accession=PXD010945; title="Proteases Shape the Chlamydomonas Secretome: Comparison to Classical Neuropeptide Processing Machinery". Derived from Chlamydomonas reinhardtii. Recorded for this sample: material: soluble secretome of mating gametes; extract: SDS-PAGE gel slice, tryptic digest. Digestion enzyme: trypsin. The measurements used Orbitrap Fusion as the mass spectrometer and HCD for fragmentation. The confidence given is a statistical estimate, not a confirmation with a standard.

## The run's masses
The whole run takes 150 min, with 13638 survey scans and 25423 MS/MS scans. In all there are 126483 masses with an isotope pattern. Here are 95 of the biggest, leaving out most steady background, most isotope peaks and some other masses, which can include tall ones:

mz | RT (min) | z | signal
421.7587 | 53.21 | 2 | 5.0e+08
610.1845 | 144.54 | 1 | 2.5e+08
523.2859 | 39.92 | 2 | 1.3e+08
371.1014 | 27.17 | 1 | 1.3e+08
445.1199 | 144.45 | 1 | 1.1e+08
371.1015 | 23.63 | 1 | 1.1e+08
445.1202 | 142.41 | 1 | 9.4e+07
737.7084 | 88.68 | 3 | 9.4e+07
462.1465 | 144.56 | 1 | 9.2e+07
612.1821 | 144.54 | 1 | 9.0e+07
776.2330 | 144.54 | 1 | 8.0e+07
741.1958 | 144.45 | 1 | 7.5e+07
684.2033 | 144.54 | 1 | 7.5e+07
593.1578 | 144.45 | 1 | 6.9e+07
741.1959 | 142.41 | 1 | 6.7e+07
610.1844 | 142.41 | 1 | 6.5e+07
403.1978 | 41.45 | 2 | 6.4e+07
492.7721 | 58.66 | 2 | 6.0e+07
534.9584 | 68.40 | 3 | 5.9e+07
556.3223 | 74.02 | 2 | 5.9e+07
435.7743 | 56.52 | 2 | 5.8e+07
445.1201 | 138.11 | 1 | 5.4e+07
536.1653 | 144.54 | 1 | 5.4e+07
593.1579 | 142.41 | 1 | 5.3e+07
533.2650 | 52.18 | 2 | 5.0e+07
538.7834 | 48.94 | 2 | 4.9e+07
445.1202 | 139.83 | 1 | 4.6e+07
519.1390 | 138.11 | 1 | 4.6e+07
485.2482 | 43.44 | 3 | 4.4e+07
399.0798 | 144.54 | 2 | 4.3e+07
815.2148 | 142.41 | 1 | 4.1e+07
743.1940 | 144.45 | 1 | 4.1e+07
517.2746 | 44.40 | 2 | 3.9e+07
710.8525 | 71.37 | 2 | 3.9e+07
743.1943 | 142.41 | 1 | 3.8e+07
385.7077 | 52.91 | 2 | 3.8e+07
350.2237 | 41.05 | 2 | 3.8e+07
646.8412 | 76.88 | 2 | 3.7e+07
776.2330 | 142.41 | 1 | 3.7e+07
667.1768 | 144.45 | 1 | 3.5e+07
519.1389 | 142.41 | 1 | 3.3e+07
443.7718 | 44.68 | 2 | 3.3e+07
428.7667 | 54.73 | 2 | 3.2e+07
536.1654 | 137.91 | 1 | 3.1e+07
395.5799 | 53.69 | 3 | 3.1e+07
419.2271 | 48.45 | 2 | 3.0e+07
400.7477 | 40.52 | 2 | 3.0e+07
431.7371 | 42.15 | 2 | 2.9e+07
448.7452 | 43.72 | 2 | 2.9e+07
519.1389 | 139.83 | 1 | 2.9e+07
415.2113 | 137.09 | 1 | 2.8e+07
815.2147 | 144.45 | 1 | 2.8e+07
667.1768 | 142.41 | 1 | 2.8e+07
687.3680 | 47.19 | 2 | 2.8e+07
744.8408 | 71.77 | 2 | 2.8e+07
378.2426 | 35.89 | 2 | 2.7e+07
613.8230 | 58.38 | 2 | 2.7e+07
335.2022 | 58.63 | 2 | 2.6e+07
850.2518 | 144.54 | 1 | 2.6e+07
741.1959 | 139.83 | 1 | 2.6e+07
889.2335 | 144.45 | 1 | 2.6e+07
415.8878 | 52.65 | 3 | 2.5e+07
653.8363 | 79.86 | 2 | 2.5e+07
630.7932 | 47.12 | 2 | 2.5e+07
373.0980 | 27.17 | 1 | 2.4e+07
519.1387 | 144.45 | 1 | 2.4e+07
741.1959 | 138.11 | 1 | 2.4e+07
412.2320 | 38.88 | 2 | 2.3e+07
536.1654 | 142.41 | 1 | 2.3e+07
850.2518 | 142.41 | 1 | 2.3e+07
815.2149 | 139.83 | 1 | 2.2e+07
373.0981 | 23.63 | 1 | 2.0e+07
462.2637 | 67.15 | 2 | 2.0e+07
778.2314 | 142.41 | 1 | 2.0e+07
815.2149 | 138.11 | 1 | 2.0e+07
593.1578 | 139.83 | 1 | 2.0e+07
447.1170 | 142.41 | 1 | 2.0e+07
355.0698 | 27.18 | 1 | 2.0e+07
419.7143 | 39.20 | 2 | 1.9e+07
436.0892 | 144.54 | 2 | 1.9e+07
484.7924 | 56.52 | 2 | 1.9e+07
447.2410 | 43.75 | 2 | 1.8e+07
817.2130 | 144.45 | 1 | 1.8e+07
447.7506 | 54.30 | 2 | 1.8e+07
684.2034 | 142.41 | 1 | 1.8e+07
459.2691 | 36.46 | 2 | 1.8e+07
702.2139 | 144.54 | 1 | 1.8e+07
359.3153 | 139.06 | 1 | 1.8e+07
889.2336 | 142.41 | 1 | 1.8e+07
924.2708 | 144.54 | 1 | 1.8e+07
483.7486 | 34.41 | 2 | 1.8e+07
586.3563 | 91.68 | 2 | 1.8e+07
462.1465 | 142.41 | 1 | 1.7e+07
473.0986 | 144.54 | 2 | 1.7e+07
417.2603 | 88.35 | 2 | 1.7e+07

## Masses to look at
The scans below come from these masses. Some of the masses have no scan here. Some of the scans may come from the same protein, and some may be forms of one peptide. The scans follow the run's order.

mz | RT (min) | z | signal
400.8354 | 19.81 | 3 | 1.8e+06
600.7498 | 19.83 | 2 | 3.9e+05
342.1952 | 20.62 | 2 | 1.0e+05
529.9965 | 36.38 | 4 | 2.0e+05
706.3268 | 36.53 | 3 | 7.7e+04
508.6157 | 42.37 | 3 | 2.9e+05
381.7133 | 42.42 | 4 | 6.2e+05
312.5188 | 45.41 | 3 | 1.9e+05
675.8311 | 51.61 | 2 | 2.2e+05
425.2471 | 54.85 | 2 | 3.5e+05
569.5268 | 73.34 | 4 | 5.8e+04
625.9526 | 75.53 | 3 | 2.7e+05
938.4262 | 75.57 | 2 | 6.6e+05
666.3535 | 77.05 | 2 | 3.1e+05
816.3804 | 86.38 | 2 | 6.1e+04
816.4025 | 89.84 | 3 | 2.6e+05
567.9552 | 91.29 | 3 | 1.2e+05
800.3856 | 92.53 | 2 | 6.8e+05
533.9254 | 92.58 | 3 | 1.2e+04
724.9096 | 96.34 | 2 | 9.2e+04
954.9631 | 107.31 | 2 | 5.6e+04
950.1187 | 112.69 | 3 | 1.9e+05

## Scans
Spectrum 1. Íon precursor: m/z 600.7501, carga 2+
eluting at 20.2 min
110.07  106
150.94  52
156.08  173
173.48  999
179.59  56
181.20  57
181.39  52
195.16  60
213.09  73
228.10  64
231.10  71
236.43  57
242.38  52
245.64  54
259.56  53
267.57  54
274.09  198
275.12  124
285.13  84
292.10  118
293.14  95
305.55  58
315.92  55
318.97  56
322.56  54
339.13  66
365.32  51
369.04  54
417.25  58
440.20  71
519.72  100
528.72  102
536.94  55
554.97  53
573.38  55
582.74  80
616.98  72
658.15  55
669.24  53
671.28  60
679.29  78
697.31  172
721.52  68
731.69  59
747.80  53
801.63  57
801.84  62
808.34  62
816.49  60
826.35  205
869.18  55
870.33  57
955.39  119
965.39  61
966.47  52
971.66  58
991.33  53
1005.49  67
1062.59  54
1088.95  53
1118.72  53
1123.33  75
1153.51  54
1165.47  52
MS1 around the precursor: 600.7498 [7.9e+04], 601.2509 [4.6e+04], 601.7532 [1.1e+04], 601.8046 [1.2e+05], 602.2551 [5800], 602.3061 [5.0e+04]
Proposed sequence: GSTEEEQFHH - 0.99
Source protein: isocitrate lyase (CHLRE_06g282800v5, A8J244)
Assignments: 110.07 immonium H, 156.08 y1, 228.10 b3-H2O, 275.12 y2-H2O, 293.14 y2, 440.20 y3, 519.72 y8-H2O++, 528.72 y8++, 679.29 y5-H2O, 697.31 y5, 808.34 y6-H2O, 826.35 y6, 955.39 y7

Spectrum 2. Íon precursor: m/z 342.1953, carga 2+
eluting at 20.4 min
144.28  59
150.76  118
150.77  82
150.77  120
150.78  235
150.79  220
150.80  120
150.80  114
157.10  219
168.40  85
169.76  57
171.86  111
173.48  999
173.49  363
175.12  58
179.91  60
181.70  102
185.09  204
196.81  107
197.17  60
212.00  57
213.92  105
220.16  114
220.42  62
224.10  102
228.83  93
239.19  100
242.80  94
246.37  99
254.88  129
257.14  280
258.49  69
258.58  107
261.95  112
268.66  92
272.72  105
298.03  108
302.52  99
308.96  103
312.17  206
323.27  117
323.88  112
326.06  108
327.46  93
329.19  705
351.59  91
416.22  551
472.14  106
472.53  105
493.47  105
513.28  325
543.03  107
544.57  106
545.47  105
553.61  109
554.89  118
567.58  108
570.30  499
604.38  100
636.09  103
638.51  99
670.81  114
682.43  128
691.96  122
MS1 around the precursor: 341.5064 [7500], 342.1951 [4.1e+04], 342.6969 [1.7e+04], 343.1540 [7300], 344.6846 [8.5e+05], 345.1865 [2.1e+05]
Proposed sequence: LGPSPGR - 0.98
Source protein: Citrate synthase (CHLRE_12g514750v5, A8JHC9)
Assignments: 175.12 y1, 257.14 y5++, 312.17 y3-NH3, 329.19 y3, 416.22 y4, 513.28 y5, 570.30 y6

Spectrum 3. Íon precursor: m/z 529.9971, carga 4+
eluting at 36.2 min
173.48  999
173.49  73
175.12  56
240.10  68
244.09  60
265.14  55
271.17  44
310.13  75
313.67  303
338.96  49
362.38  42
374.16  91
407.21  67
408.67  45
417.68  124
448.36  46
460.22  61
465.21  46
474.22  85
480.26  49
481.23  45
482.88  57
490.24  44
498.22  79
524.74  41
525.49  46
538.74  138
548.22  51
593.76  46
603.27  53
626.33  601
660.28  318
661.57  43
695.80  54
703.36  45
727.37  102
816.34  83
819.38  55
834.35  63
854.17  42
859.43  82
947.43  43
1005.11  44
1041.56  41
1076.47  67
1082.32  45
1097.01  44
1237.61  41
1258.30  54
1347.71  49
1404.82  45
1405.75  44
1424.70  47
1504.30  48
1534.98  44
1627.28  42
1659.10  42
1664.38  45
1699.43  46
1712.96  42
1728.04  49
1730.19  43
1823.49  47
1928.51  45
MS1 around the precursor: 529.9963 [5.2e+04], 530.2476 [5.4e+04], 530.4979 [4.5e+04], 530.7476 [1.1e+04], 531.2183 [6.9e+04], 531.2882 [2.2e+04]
Proposed sequence: ASHDHAAGSIEQDATPPQER - 0.99
Source protein: Sucrose phosphatase-like domain-containing protein (CHLRE_09g396500v5, A0A2K3DD66)
Assignments: 175.12 y1, 244.09 QD internal, 265.14 y4++, 310.13 b6++, 313.67 y5++, 374.16 b8++, 408.67 b9-H2O++, 417.68 b9++, 465.21 b10-H2O++, 474.22 b10++, 525.49 precursor-H2O++++, 538.74 b11++, 548.22 b5, 593.76 b12-H2O++, 626.33 y5, 660.28 b13++, 695.80 b14++, 727.37 y6, 816.34 b9-H2O, 834.35 b9, 947.43 b10, 1076.47 b11

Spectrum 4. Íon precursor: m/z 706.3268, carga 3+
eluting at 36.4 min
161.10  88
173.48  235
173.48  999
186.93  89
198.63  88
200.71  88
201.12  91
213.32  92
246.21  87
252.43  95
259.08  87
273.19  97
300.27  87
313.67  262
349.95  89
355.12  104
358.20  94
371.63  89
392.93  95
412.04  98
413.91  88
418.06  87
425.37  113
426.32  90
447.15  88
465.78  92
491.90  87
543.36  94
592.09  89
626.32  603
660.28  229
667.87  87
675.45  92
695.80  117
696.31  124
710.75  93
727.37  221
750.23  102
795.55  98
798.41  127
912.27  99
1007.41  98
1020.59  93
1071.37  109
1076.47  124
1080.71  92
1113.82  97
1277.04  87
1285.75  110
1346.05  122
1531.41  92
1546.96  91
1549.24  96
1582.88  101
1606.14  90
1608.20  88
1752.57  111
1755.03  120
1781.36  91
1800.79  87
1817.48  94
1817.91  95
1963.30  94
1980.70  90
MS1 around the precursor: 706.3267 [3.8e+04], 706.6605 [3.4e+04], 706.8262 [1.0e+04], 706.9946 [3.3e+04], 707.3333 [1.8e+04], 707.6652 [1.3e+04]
Same neutral mass as scan 3, at another charge and at about the same time. The peaks in common include scan 3's b11, b13++, b14++, y5, y5++ and y6.
Proposed sequence: ASHDHAAGSIEQDATPPQER - 0.60; or anything else - 0.40
Source protein: Sucrose phosphatase-like domain-containing protein (CHLRE_09g396500v5, A0A2K3DD66), if the peptide is right
Assignments: 313.67 y5++, 626.32 y5, 660.28 b13++, 695.80 b14++, 696.31 b14++ isotope, 727.37 y6, 798.41 y7, 1076.47 b11

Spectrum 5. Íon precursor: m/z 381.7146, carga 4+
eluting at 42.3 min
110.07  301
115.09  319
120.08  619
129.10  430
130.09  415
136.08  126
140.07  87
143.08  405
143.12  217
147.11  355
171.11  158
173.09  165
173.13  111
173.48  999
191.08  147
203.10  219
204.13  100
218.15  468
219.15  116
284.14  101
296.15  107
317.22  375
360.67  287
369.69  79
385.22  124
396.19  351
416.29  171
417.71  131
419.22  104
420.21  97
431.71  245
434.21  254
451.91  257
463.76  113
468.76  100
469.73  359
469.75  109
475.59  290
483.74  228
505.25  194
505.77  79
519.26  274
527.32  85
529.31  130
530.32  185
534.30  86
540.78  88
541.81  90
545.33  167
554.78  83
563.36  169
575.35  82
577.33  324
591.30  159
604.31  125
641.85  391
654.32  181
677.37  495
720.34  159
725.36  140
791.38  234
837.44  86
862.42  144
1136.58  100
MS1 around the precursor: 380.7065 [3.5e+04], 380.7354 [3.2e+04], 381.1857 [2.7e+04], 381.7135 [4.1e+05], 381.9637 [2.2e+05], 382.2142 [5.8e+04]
Proposed sequence: VAAEARPEHFVVAK - 0.99
Source protein: Sucrose phosphatase-like domain-containing protein (CHLRE_09g396500v5, A0A2K3DD66)
Assignments: 110.07 immonium H, 120.08 immonium F, 129.10 y1-H2O, 130.09 y1-NH3, 143.12 a2, 147.11 y1, 171.11 b2, 218.15 y2, 317.22 y3, 385.22 y10+++, 416.29 y4, 451.91 y12+++, 463.76 y8++, 475.59 y13+++, 541.81 y9++, 554.78 b10++, 563.36 y5, 577.33 y10++, 604.31 b11++, 641.85 y11++, 677.37 y12++

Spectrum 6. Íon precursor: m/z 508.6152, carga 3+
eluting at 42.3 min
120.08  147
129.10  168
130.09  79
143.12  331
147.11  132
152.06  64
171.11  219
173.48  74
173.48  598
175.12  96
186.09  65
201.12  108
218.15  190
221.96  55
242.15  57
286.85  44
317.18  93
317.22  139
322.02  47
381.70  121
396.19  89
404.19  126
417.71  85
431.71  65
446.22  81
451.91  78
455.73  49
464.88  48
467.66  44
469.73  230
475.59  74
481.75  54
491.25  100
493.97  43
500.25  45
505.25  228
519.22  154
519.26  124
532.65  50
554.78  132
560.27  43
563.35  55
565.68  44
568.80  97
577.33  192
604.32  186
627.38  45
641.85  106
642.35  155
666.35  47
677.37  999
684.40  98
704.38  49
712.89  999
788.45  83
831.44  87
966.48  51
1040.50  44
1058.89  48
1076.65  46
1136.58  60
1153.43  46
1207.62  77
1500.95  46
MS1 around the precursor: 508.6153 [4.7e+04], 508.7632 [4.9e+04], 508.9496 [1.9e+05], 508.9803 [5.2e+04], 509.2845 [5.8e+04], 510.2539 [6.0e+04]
The same neutral mass as scan 5, in a different charge state and at about the same time. Shared peaks include that scan's y2, y3, y5, y10++, y11++, y12++, y12+++ and y13+++.
Proposed sequence: VAAEARPEHFVVAK - 0.99
Source protein: Sucrose phosphatase-like domain-containing protein (CHLRE_09g396500v5, A0A2K3DD66)
Assignments: 120.08 immonium F, 129.10 y1-H2O, 130.09 y1-NH3, 143.12 a2, 147.11 y1, 171.11 b2, 201.12 y2-NH3, 218.15 y2, 242.15 b3, 317.22 y3, 451.91 y12+++, 475.59 y13+++, 554.78 b10++, 563.35 y5, 577.33 y10++, 604.32 b11++, 641.85 y11++, 642.35 y11++ isotope, 677.37 y12++, 712.89 y13++, 1207.62 b11

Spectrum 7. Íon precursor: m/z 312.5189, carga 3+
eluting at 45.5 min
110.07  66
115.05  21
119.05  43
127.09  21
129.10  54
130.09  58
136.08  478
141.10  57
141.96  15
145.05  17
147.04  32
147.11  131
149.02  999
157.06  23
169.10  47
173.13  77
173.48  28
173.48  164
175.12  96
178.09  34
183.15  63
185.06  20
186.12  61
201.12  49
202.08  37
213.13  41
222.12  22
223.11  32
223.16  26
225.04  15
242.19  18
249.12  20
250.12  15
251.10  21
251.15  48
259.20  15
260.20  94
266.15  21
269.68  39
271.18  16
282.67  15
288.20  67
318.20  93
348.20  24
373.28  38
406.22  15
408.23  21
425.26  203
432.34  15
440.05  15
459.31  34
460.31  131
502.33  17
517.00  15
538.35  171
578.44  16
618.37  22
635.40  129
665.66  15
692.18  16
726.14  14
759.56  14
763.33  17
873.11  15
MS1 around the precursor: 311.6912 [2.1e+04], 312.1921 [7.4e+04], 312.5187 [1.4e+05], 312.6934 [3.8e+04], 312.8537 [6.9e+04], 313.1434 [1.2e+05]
Proposed sequence: SNVPLHLR - 0.99
Source protein: Citrate synthase (CHLRE_12g514750v5, A8JHC9)
Assignments: 110.07 immonium H, 175.12 y1, 185.06 b2-NH3, 202.08 b2, 213.13 y3++, 269.68 y4++, 271.18 y2-NH3, 288.20 y2, 318.20 y5++, 348.20 PLH internal, 408.23 y3-NH3, 425.26 y3, 538.35 y4, 618.37 y5-NH3, 635.40 y5

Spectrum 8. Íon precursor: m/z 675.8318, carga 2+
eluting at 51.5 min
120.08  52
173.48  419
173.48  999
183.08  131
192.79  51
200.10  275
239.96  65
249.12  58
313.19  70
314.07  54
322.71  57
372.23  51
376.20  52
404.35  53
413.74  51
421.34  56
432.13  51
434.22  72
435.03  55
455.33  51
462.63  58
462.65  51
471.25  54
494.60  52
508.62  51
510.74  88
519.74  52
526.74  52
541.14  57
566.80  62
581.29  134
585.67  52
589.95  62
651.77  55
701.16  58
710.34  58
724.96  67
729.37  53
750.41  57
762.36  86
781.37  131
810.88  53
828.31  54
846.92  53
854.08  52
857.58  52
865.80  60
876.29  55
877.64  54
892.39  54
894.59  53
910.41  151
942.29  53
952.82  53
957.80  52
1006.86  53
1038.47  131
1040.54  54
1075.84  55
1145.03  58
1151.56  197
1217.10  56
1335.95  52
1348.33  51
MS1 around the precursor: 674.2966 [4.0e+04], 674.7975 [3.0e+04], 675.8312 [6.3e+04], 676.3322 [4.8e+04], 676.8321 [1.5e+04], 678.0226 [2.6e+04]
Proposed sequence: AQLQEAEFASEK - 0.99
Source protein: isocitrate lyase (CHLRE_06g282800v5, A8J244)
Assignments: 120.08 immonium F, 183.08 b2-NH3, 200.10 b2, 313.19 b3, 434.22 y4, 510.74 y9-H2O++, 519.74 y9++, 581.29 y5, 710.34 y6, 781.37 y7, 910.41 y8, 1038.47 y9, 1151.56 y10

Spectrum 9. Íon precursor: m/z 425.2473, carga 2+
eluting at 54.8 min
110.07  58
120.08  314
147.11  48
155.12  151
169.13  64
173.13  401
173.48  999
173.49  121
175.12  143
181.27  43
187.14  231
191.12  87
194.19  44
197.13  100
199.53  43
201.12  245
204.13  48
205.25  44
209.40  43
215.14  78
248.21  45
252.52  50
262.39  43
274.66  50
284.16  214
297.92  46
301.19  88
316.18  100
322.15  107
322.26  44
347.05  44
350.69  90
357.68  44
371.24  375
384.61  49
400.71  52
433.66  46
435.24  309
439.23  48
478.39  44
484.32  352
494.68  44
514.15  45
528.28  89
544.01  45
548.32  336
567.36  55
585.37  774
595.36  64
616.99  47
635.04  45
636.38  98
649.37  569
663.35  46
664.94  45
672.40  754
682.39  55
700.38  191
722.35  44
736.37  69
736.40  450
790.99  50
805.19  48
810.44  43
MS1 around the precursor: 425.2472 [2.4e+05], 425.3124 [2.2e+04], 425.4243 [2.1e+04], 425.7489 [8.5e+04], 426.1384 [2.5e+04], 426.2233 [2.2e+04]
Proposed sequence: LSTLLM(ox)R - 0.99
Source protein: Sucrose phosphatase-like domain-containing protein (CHLRE_09g396500v5, A0A2K3DD66)
Assignments: 173.13 a2, 175.12 y1, 201.12 b2, 274.66 y4++, 284.16 b3-H2O, 316.18 y5-H2O++, 322.15 y2, 371.24 y3-CH4SO, 435.24 y3, 484.32 y4-CH4SO, 548.32 y4, 585.37 y5-CH4SO, 649.37 y5, 672.40 y6-CH4SO, 736.40 y6

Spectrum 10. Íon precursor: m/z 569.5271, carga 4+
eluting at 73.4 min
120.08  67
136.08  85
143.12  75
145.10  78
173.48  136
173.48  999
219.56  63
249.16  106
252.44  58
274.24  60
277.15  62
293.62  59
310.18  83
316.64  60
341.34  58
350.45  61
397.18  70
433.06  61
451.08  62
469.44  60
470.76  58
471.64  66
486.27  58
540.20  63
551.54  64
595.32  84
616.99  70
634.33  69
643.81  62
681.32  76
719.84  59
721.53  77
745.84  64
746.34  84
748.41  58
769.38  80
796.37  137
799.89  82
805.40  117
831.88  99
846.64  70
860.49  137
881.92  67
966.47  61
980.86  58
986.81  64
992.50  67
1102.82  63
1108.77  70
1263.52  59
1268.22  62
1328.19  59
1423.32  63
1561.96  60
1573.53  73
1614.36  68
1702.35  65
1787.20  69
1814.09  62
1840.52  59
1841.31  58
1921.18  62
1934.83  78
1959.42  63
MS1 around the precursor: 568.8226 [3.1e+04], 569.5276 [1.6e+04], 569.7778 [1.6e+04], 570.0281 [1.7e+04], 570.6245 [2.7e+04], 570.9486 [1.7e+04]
Proposed sequence: TAGQGVVATEEM(ox)LHAVM(ox)AHYK - 0.90
Source protein: Sucrose phosphatase-like domain-containing protein (CHLRE_09g396500v5, A0A2K3DD66)
Assignments: 136.08 immonium Y, 145.10 a2, 310.18 y2, 397.18 b5-H2O, 595.32 b7-H2O, 681.32 y11++, 745.84 y12++, 746.34 y12++ isotope, 796.37 y13++, 799.89 y14-CH4SO++, 831.88 y14++

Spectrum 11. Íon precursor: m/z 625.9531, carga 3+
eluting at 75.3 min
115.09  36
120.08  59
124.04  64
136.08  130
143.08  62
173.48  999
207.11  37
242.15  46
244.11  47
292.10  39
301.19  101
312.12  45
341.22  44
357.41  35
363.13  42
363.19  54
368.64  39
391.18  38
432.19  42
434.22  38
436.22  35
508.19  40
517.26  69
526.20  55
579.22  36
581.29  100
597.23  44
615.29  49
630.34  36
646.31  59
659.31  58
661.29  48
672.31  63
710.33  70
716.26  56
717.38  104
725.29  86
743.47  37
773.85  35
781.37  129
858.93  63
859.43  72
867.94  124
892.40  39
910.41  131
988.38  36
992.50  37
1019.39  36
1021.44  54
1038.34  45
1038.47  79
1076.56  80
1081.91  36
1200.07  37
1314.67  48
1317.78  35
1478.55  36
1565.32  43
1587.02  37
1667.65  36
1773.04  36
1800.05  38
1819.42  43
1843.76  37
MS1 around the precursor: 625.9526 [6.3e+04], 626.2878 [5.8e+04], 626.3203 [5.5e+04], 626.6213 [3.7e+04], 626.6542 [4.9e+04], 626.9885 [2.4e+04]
Against scan 8, this peptide measures about 525.19 Da heavier. Recurring here: that scan's y4, y5, y6, y7, y8 and y9. Moved by the same mass: that scan's b2 to 725.29 (b7 here).
Proposed sequence: GM(ox)SAYAQLQEAEFASEK - 0.99
Source protein: isocitrate lyase (CHLRE_06g282800v5, A8J244)
Assignments: 120.08 immonium F, 136.08 immonium Y, 292.10 b3, 363.13 b4, 363.19 y3, 434.22 y4, 508.19 b5-H2O, 526.20 b5, 579.22 b6-H2O, 581.29 y5, 597.23 b6, 661.29 b7-CH4SO, 710.33 y6, 725.29 b7, 781.37 y7, 892.40 y8-H2O, 910.41 y8, 1021.44 y9-NH3, 1038.47 y9
Likely co-fragmented peptide: AAGYTVHTPYVSLDTPGK (3+), giving 143.08 b2, 301.19 y3, 517.26 y5, 630.34 y6, 717.38 y7, 1076.56 y10, 1314.67 y12

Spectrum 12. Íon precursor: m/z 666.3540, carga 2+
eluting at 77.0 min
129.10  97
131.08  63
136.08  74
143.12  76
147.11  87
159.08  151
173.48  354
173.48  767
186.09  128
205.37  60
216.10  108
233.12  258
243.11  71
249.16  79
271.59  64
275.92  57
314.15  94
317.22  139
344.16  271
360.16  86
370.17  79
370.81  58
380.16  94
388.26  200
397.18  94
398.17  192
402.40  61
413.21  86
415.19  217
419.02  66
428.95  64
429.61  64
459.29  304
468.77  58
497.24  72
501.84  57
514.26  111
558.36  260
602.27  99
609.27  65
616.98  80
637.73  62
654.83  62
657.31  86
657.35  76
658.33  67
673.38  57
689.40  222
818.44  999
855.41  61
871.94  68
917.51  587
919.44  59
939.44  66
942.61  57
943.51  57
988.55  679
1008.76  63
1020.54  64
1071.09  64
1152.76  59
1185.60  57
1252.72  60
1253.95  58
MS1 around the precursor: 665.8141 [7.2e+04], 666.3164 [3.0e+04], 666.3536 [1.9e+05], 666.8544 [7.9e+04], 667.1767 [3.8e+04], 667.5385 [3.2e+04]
Proposed sequence: TGGQAVEMVAAGLK - 0.99
Source protein: isocitrate lyase (CHLRE_06g282800v5, A8J244)
Assignments: 129.10 y1-H2O, 131.08 a2, 147.11 y1, 159.08 b2, 186.09 GQ internal, 216.10 b3, 243.11 GGQ internal, 314.15 GGQA internal, 317.22 y3, 344.16 b4, 360.16 VEM internal, 388.26 y4, 397.18 b5-H2O, 398.17 b5-NH3, 415.19 b5, 459.29 y5, 497.24 b6-NH3, 514.26 b6, 558.36 y6, 657.35 precursor-H2O++, 689.40 y7, 818.44 y8, 855.41 b9-H2O, 917.51 y9, 988.55 y10, 1185.60 b13

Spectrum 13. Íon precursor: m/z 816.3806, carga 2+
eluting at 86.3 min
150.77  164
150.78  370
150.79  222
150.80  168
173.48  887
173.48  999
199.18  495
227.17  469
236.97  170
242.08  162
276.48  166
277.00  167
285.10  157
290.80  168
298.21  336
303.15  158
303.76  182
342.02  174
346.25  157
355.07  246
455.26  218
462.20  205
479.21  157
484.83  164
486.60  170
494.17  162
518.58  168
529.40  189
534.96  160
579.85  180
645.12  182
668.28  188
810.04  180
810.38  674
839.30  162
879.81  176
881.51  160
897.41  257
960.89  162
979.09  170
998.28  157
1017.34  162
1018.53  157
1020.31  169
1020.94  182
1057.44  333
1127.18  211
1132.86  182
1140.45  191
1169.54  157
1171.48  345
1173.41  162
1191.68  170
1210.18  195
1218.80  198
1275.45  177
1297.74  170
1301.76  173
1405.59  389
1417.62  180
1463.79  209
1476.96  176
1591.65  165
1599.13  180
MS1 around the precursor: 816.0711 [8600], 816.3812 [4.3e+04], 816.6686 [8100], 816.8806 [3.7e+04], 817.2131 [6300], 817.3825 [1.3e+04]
Proposed sequence: LLAYNC(cam)SPSFNW(diox)K - 0.85; or anything else - 0.15
Source protein: isocitrate lyase (CHLRE_06g282800v5, A8J244)
Assignments: 199.18 a2, 227.17 b2, 298.21 b3, 462.20 y3-NH3, 810.38 y6, 897.41 y7, 1057.44 y8, 1171.48 y9, 1405.59 y11

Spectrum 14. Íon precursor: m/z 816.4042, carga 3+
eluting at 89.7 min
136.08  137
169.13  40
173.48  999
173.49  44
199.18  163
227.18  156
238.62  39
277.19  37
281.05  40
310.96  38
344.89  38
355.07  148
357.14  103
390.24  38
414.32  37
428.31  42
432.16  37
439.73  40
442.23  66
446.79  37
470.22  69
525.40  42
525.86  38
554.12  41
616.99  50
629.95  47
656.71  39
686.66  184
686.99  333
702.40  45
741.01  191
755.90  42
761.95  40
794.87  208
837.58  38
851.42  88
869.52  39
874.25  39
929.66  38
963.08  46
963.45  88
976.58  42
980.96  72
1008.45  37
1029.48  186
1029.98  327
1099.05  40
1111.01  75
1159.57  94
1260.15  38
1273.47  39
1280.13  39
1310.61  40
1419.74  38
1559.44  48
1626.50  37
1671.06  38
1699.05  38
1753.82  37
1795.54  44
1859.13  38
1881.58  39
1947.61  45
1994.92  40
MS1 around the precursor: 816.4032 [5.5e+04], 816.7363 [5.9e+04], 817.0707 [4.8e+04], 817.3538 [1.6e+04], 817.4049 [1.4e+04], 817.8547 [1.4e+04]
Proposed sequence: ILYPGSDLPTAC(cam)PVTEDKEWR - 0.90
Source protein: Sucrose phosphatase-like domain-containing protein (CHLRE_09g396500v5, A0A2K3DD66)
Assignments: 136.08 immonium Y, 199.18 a2, 227.18 b2, 357.14 PGSD internal, 390.24 b3, 470.22 PGSDL internal, 686.66 y18+++, 686.99 y18+++ isotope, 741.01 y19+++, 794.87 y13++, 851.42 y14++, 963.45 y7, 980.96 y17++, 1029.48 y18++, 1029.98 y18++ isotope, 1111.01 y19++, 1159.57 y9

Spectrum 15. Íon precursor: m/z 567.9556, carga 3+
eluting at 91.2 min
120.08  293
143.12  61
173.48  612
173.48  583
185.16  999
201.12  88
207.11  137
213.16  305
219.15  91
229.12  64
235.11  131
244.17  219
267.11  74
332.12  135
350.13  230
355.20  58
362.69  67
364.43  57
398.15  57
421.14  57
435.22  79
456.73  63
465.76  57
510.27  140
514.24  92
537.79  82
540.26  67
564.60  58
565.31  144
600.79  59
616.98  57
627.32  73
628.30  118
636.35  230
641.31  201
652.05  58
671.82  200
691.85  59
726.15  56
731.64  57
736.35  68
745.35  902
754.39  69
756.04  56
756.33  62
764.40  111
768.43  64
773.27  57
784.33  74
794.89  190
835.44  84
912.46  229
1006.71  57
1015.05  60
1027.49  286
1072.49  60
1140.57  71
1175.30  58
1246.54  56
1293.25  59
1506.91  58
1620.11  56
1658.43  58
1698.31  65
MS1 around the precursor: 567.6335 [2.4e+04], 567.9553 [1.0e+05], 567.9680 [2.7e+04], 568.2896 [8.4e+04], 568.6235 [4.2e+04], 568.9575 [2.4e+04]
Proposed sequence: IVFSDIDGTIMHEPK - 0.99
Source protein: Sucrose phosphatase-like domain-containing protein (CHLRE_09g396500v5, A0A2K3DD66)
Assignments: 120.08 immonium F, 185.16 a2, 201.12 DI-CO internal, 207.11 FS-CO internal, 213.16 b2, 229.12 DI internal, 235.11 FS internal, 244.17 y2, 267.11 HE internal, 332.12 FSD-H2O internal, 350.13 FSD internal, 355.20 y3-H2O, 398.15 MHE internal, 456.73 y8++, 510.27 y4, 514.24 y9++, 628.30 y11++, 641.31 y5, 671.82 y12++, 736.35 y13-H2O++, 745.35 y13++, 754.39 y6, 794.89 y14++, 912.46 y8, 1027.49 y9, 1140.57 y10
Likely co-fragmented peptide: QWAQLPAAAQAYVQR (3+), giving 565.31 y4, 627.32 b5, 636.35 y5, 764.40 y6, 835.44 y7

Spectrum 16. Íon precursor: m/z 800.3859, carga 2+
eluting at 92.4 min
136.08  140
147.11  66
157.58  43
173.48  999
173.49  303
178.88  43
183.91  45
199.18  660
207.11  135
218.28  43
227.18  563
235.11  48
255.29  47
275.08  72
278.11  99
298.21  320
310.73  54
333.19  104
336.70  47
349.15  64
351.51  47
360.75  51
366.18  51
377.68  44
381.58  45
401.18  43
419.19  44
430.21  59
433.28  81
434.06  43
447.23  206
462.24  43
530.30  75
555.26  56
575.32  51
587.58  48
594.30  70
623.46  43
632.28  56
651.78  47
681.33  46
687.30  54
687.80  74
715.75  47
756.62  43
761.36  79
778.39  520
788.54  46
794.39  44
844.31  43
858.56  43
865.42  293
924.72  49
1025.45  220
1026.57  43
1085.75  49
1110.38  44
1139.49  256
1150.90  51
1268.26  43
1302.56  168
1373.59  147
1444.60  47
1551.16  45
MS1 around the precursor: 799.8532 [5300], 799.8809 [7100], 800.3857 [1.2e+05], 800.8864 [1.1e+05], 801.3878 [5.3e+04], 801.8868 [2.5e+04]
Compared with scan 13, the neutral mass is about 31.99 Da lighter. Recurring here: scan 13's b2 and b3. Shifted by that mass: scan 13's y6 to 778.39, y7 to 865.42, y8 to 1025.45, y9 to 1139.49, y11 to 1373.59.
Proposed sequence: LLAYNC(cam)SPSFNWK - 0.99
Source protein: isocitrate lyase (CHLRE_06g282800v5, A8J244)
Assignments: 136.08 immonium Y, 147.11 y1, 199.18 a2, 207.11 AY-CO internal, 227.18 b2, 235.11 AY internal, 275.08 NC(cam) internal, 278.11 YN internal, 298.21 b3, 333.19 y2, 349.15 AYN internal, 419.19 SPSF internal, 430.21 y3-NH3, 447.23 y3, 462.24 LAYN internal, 575.32 b5, 594.30 y4, 632.28 PSFNW internal, 651.78 y10++, 681.33 y5, 687.30 y11++, 687.80 y11++ isotope, 761.36 y6-NH3, 778.39 y6, 865.42 y7, 1025.45 y8, 1139.49 y9, 1302.56 y10, 1373.59 y11

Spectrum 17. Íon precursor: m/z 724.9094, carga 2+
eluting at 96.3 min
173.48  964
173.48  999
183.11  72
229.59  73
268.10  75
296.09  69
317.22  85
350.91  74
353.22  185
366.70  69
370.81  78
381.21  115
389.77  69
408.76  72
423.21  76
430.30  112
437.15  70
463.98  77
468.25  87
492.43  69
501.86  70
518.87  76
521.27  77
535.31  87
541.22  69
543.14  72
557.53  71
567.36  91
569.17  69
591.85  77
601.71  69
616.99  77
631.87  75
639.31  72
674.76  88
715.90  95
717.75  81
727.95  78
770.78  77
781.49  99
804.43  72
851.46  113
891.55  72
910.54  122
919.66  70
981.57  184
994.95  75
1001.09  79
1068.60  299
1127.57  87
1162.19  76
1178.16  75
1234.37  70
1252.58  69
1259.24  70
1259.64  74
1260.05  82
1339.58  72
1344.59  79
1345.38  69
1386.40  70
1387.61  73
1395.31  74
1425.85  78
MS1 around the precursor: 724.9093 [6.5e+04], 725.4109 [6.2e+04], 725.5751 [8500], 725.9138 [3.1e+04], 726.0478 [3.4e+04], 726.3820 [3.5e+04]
Proposed sequence: (pyro)-QGVISAETLHLVAK - 0.99
Source protein: Sucrose phosphatase-like domain-containing protein (CHLRE_09g396500v5, A0A2K3DD66)
Assignments: 317.22 y3, 353.22 a4, 381.21 b4, 430.30 y4, 468.25 b5, 521.27 b6-H2O, 567.36 y5, 715.90 precursor-H2O++, 781.49 y7, 910.54 y8, 981.57 y9, 1068.60 y10

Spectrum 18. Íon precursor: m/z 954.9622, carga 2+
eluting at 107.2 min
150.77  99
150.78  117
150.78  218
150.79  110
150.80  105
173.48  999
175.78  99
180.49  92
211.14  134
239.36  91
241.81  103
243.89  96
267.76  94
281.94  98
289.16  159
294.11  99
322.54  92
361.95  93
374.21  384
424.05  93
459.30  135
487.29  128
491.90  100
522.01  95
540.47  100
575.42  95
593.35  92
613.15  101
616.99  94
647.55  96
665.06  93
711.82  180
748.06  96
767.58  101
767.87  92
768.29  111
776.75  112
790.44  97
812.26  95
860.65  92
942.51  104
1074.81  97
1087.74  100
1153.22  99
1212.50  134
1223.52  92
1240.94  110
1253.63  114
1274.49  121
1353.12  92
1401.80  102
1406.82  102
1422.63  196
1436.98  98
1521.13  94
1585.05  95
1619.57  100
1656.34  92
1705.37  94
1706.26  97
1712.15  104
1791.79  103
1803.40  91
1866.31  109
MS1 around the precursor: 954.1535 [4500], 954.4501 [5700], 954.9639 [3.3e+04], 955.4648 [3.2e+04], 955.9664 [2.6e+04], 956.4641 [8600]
Proposed sequence: LPYLPLADAYVC(cam)EN(deam)GGR - 0.75; or anything else - 0.25
Source protein: Sucrose phosphatase-like domain-containing protein (CHLRE_09g396500v5, A0A2K3DD66), if the peptide is right
Assignments: 211.14 b2, 289.16 y3, 374.21 b3, 459.30 a4, 487.29 b4, 711.82 y13++, 1212.50 y11, 1422.63 y13

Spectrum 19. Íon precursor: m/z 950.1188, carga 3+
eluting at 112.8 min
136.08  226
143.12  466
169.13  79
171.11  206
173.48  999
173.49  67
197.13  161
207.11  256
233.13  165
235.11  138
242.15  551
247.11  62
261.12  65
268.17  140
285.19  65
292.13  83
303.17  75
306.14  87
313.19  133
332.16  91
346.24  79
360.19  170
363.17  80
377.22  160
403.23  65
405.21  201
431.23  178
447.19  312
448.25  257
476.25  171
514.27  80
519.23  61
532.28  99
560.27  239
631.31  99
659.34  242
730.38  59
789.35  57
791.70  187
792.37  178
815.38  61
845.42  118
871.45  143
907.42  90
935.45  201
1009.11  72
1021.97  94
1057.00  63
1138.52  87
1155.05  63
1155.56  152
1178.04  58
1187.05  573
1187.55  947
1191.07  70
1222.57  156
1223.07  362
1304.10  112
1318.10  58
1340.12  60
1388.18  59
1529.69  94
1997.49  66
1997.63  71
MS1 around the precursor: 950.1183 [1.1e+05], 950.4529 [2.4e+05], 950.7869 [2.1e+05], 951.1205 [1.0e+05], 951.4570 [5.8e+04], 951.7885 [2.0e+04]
Proposed sequence: GLAYAPYADLVWFETSEPSM(ox)EEAKK - 0.90
Source protein: isocitrate lyase (CHLRE_06g282800v5, A8J244)
Assignments: 136.08 immonium Y, 143.12 a2, 171.11 b2, 242.15 b3, 306.14 AYA internal, 332.16 YAP internal, 346.24 y3, 377.22 a4, 405.21 b4, 447.19 PYAD internal, 448.25 a5, 476.25 b5, 514.27 DLVW internal, 560.27 PYADL internal, 659.34 PYADLV internal, 871.45 y8-CH4SO, 907.42 y15++, 935.45 y8, 1057.00 y18++, 1138.52 y19++, 1155.05 y20-CH4SO++, 1155.56 y20-CH4SO++ isotope, 1178.04 y20-H2O++, 1187.05 y20++, 1187.55 y20++ isotope, 1222.57 y21++, 1223.07 y21++ isotope, 1304.10 y22++

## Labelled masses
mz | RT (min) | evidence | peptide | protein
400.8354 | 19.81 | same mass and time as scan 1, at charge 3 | GSTEEEQFHH | isocitrate lyase (A8J244)
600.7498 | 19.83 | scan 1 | GSTEEEQFHH | isocitrate lyase (A8J244)
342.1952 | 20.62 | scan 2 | LGPSPGR | Citrate synthase (A8JHC9)
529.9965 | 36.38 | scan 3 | ASHDHAAGSIEQDATPPQER | Sucrose phosphatase-like domain-containing protein (A0A2K3DD66)
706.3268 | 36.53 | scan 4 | ASHDHAAGSIEQDATPPQER (uncertain) | Sucrose phosphatase-like domain-containing protein (A0A2K3DD66), if the peptide is right
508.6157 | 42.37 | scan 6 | VAAEARPEHFVVAK | Sucrose phosphatase-like domain-containing protein (A0A2K3DD66)
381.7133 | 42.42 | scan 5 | VAAEARPEHFVVAK | Sucrose phosphatase-like domain-containing protein (A0A2K3DD66)
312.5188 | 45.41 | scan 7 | SNVPLHLR | Citrate synthase (A8JHC9)
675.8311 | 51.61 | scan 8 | AQLQEAEFASEK | isocitrate lyase (A8J244)
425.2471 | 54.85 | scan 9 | LSTLLM(ox)R | Sucrose phosphatase-like domain-containing protein (A0A2K3DD66)
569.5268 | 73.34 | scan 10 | TAGQGVVATEEM(ox)LHAVM(ox)AHYK | Sucrose phosphatase-like domain-containing protein (A0A2K3DD66)
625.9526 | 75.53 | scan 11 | GM(ox)SAYAQLQEAEFASEK | isocitrate lyase (A8J244)
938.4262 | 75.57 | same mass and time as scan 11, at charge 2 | GM(ox)SAYAQLQEAEFASEK | isocitrate lyase (A8J244)
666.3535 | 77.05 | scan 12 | TGGQAVEMVAAGLK | isocitrate lyase (A8J244)
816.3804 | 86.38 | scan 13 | LLAYNC(cam)SPSFNW(diox)K | isocitrate lyase (A8J244)
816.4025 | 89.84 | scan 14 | ILYPGSDLPTAC(cam)PVTEDKEWR | Sucrose phosphatase-like domain-containing protein (A0A2K3DD66)
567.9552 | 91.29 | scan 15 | IVFSDIDGTIMHEPK | Sucrose phosphatase-like domain-containing protein (A0A2K3DD66)
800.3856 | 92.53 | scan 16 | LLAYNC(cam)SPSFNWK | isocitrate lyase (A8J244)
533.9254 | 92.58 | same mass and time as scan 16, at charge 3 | LLAYNC(cam)SPSFNWK | isocitrate lyase (A8J244)
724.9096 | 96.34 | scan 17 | (pyro)-QGVISAETLHLVAK | Sucrose phosphatase-like domain-containing protein (A0A2K3DD66)
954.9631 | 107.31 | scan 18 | LPYLPLADAYVC(cam)EN(deam)GGR (uncertain) | Sucrose phosphatase-like domain-containing protein (A0A2K3DD66), if the peptide is right
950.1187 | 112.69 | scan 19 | GLAYAPYADLVWFETSEPSM(ox)EEAKK | isocitrate lyase (A8J244)

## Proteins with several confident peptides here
- Scans 1, 8, 11, 12, 13, 16 and 19: 6 peptides of isocitrate lyase (CHLRE_06g282800v5, A8J244). These scans cover residues 61-74, 259-283, 296-308, 356-372 and 408-417 of its 417 residues.
- Scans 2 and 7: 2 peptides of Citrate synthase (CHLRE_12g514750v5, A8JHC9). These scans cover residues 149-156 and 322-328 of its 469 residues.
- Scans 3, 5, 6, 9, 10, 14, 15 and 17: 7 peptides of Sucrose phosphatase-like domain-containing protein (CHLRE_09g396500v5, A0A2K3DD66). These scans cover residues 8-22, 41-54, 70-76, 94-134 and 253-287 of its 289 residues. Scans 4 and 18 may belong here too.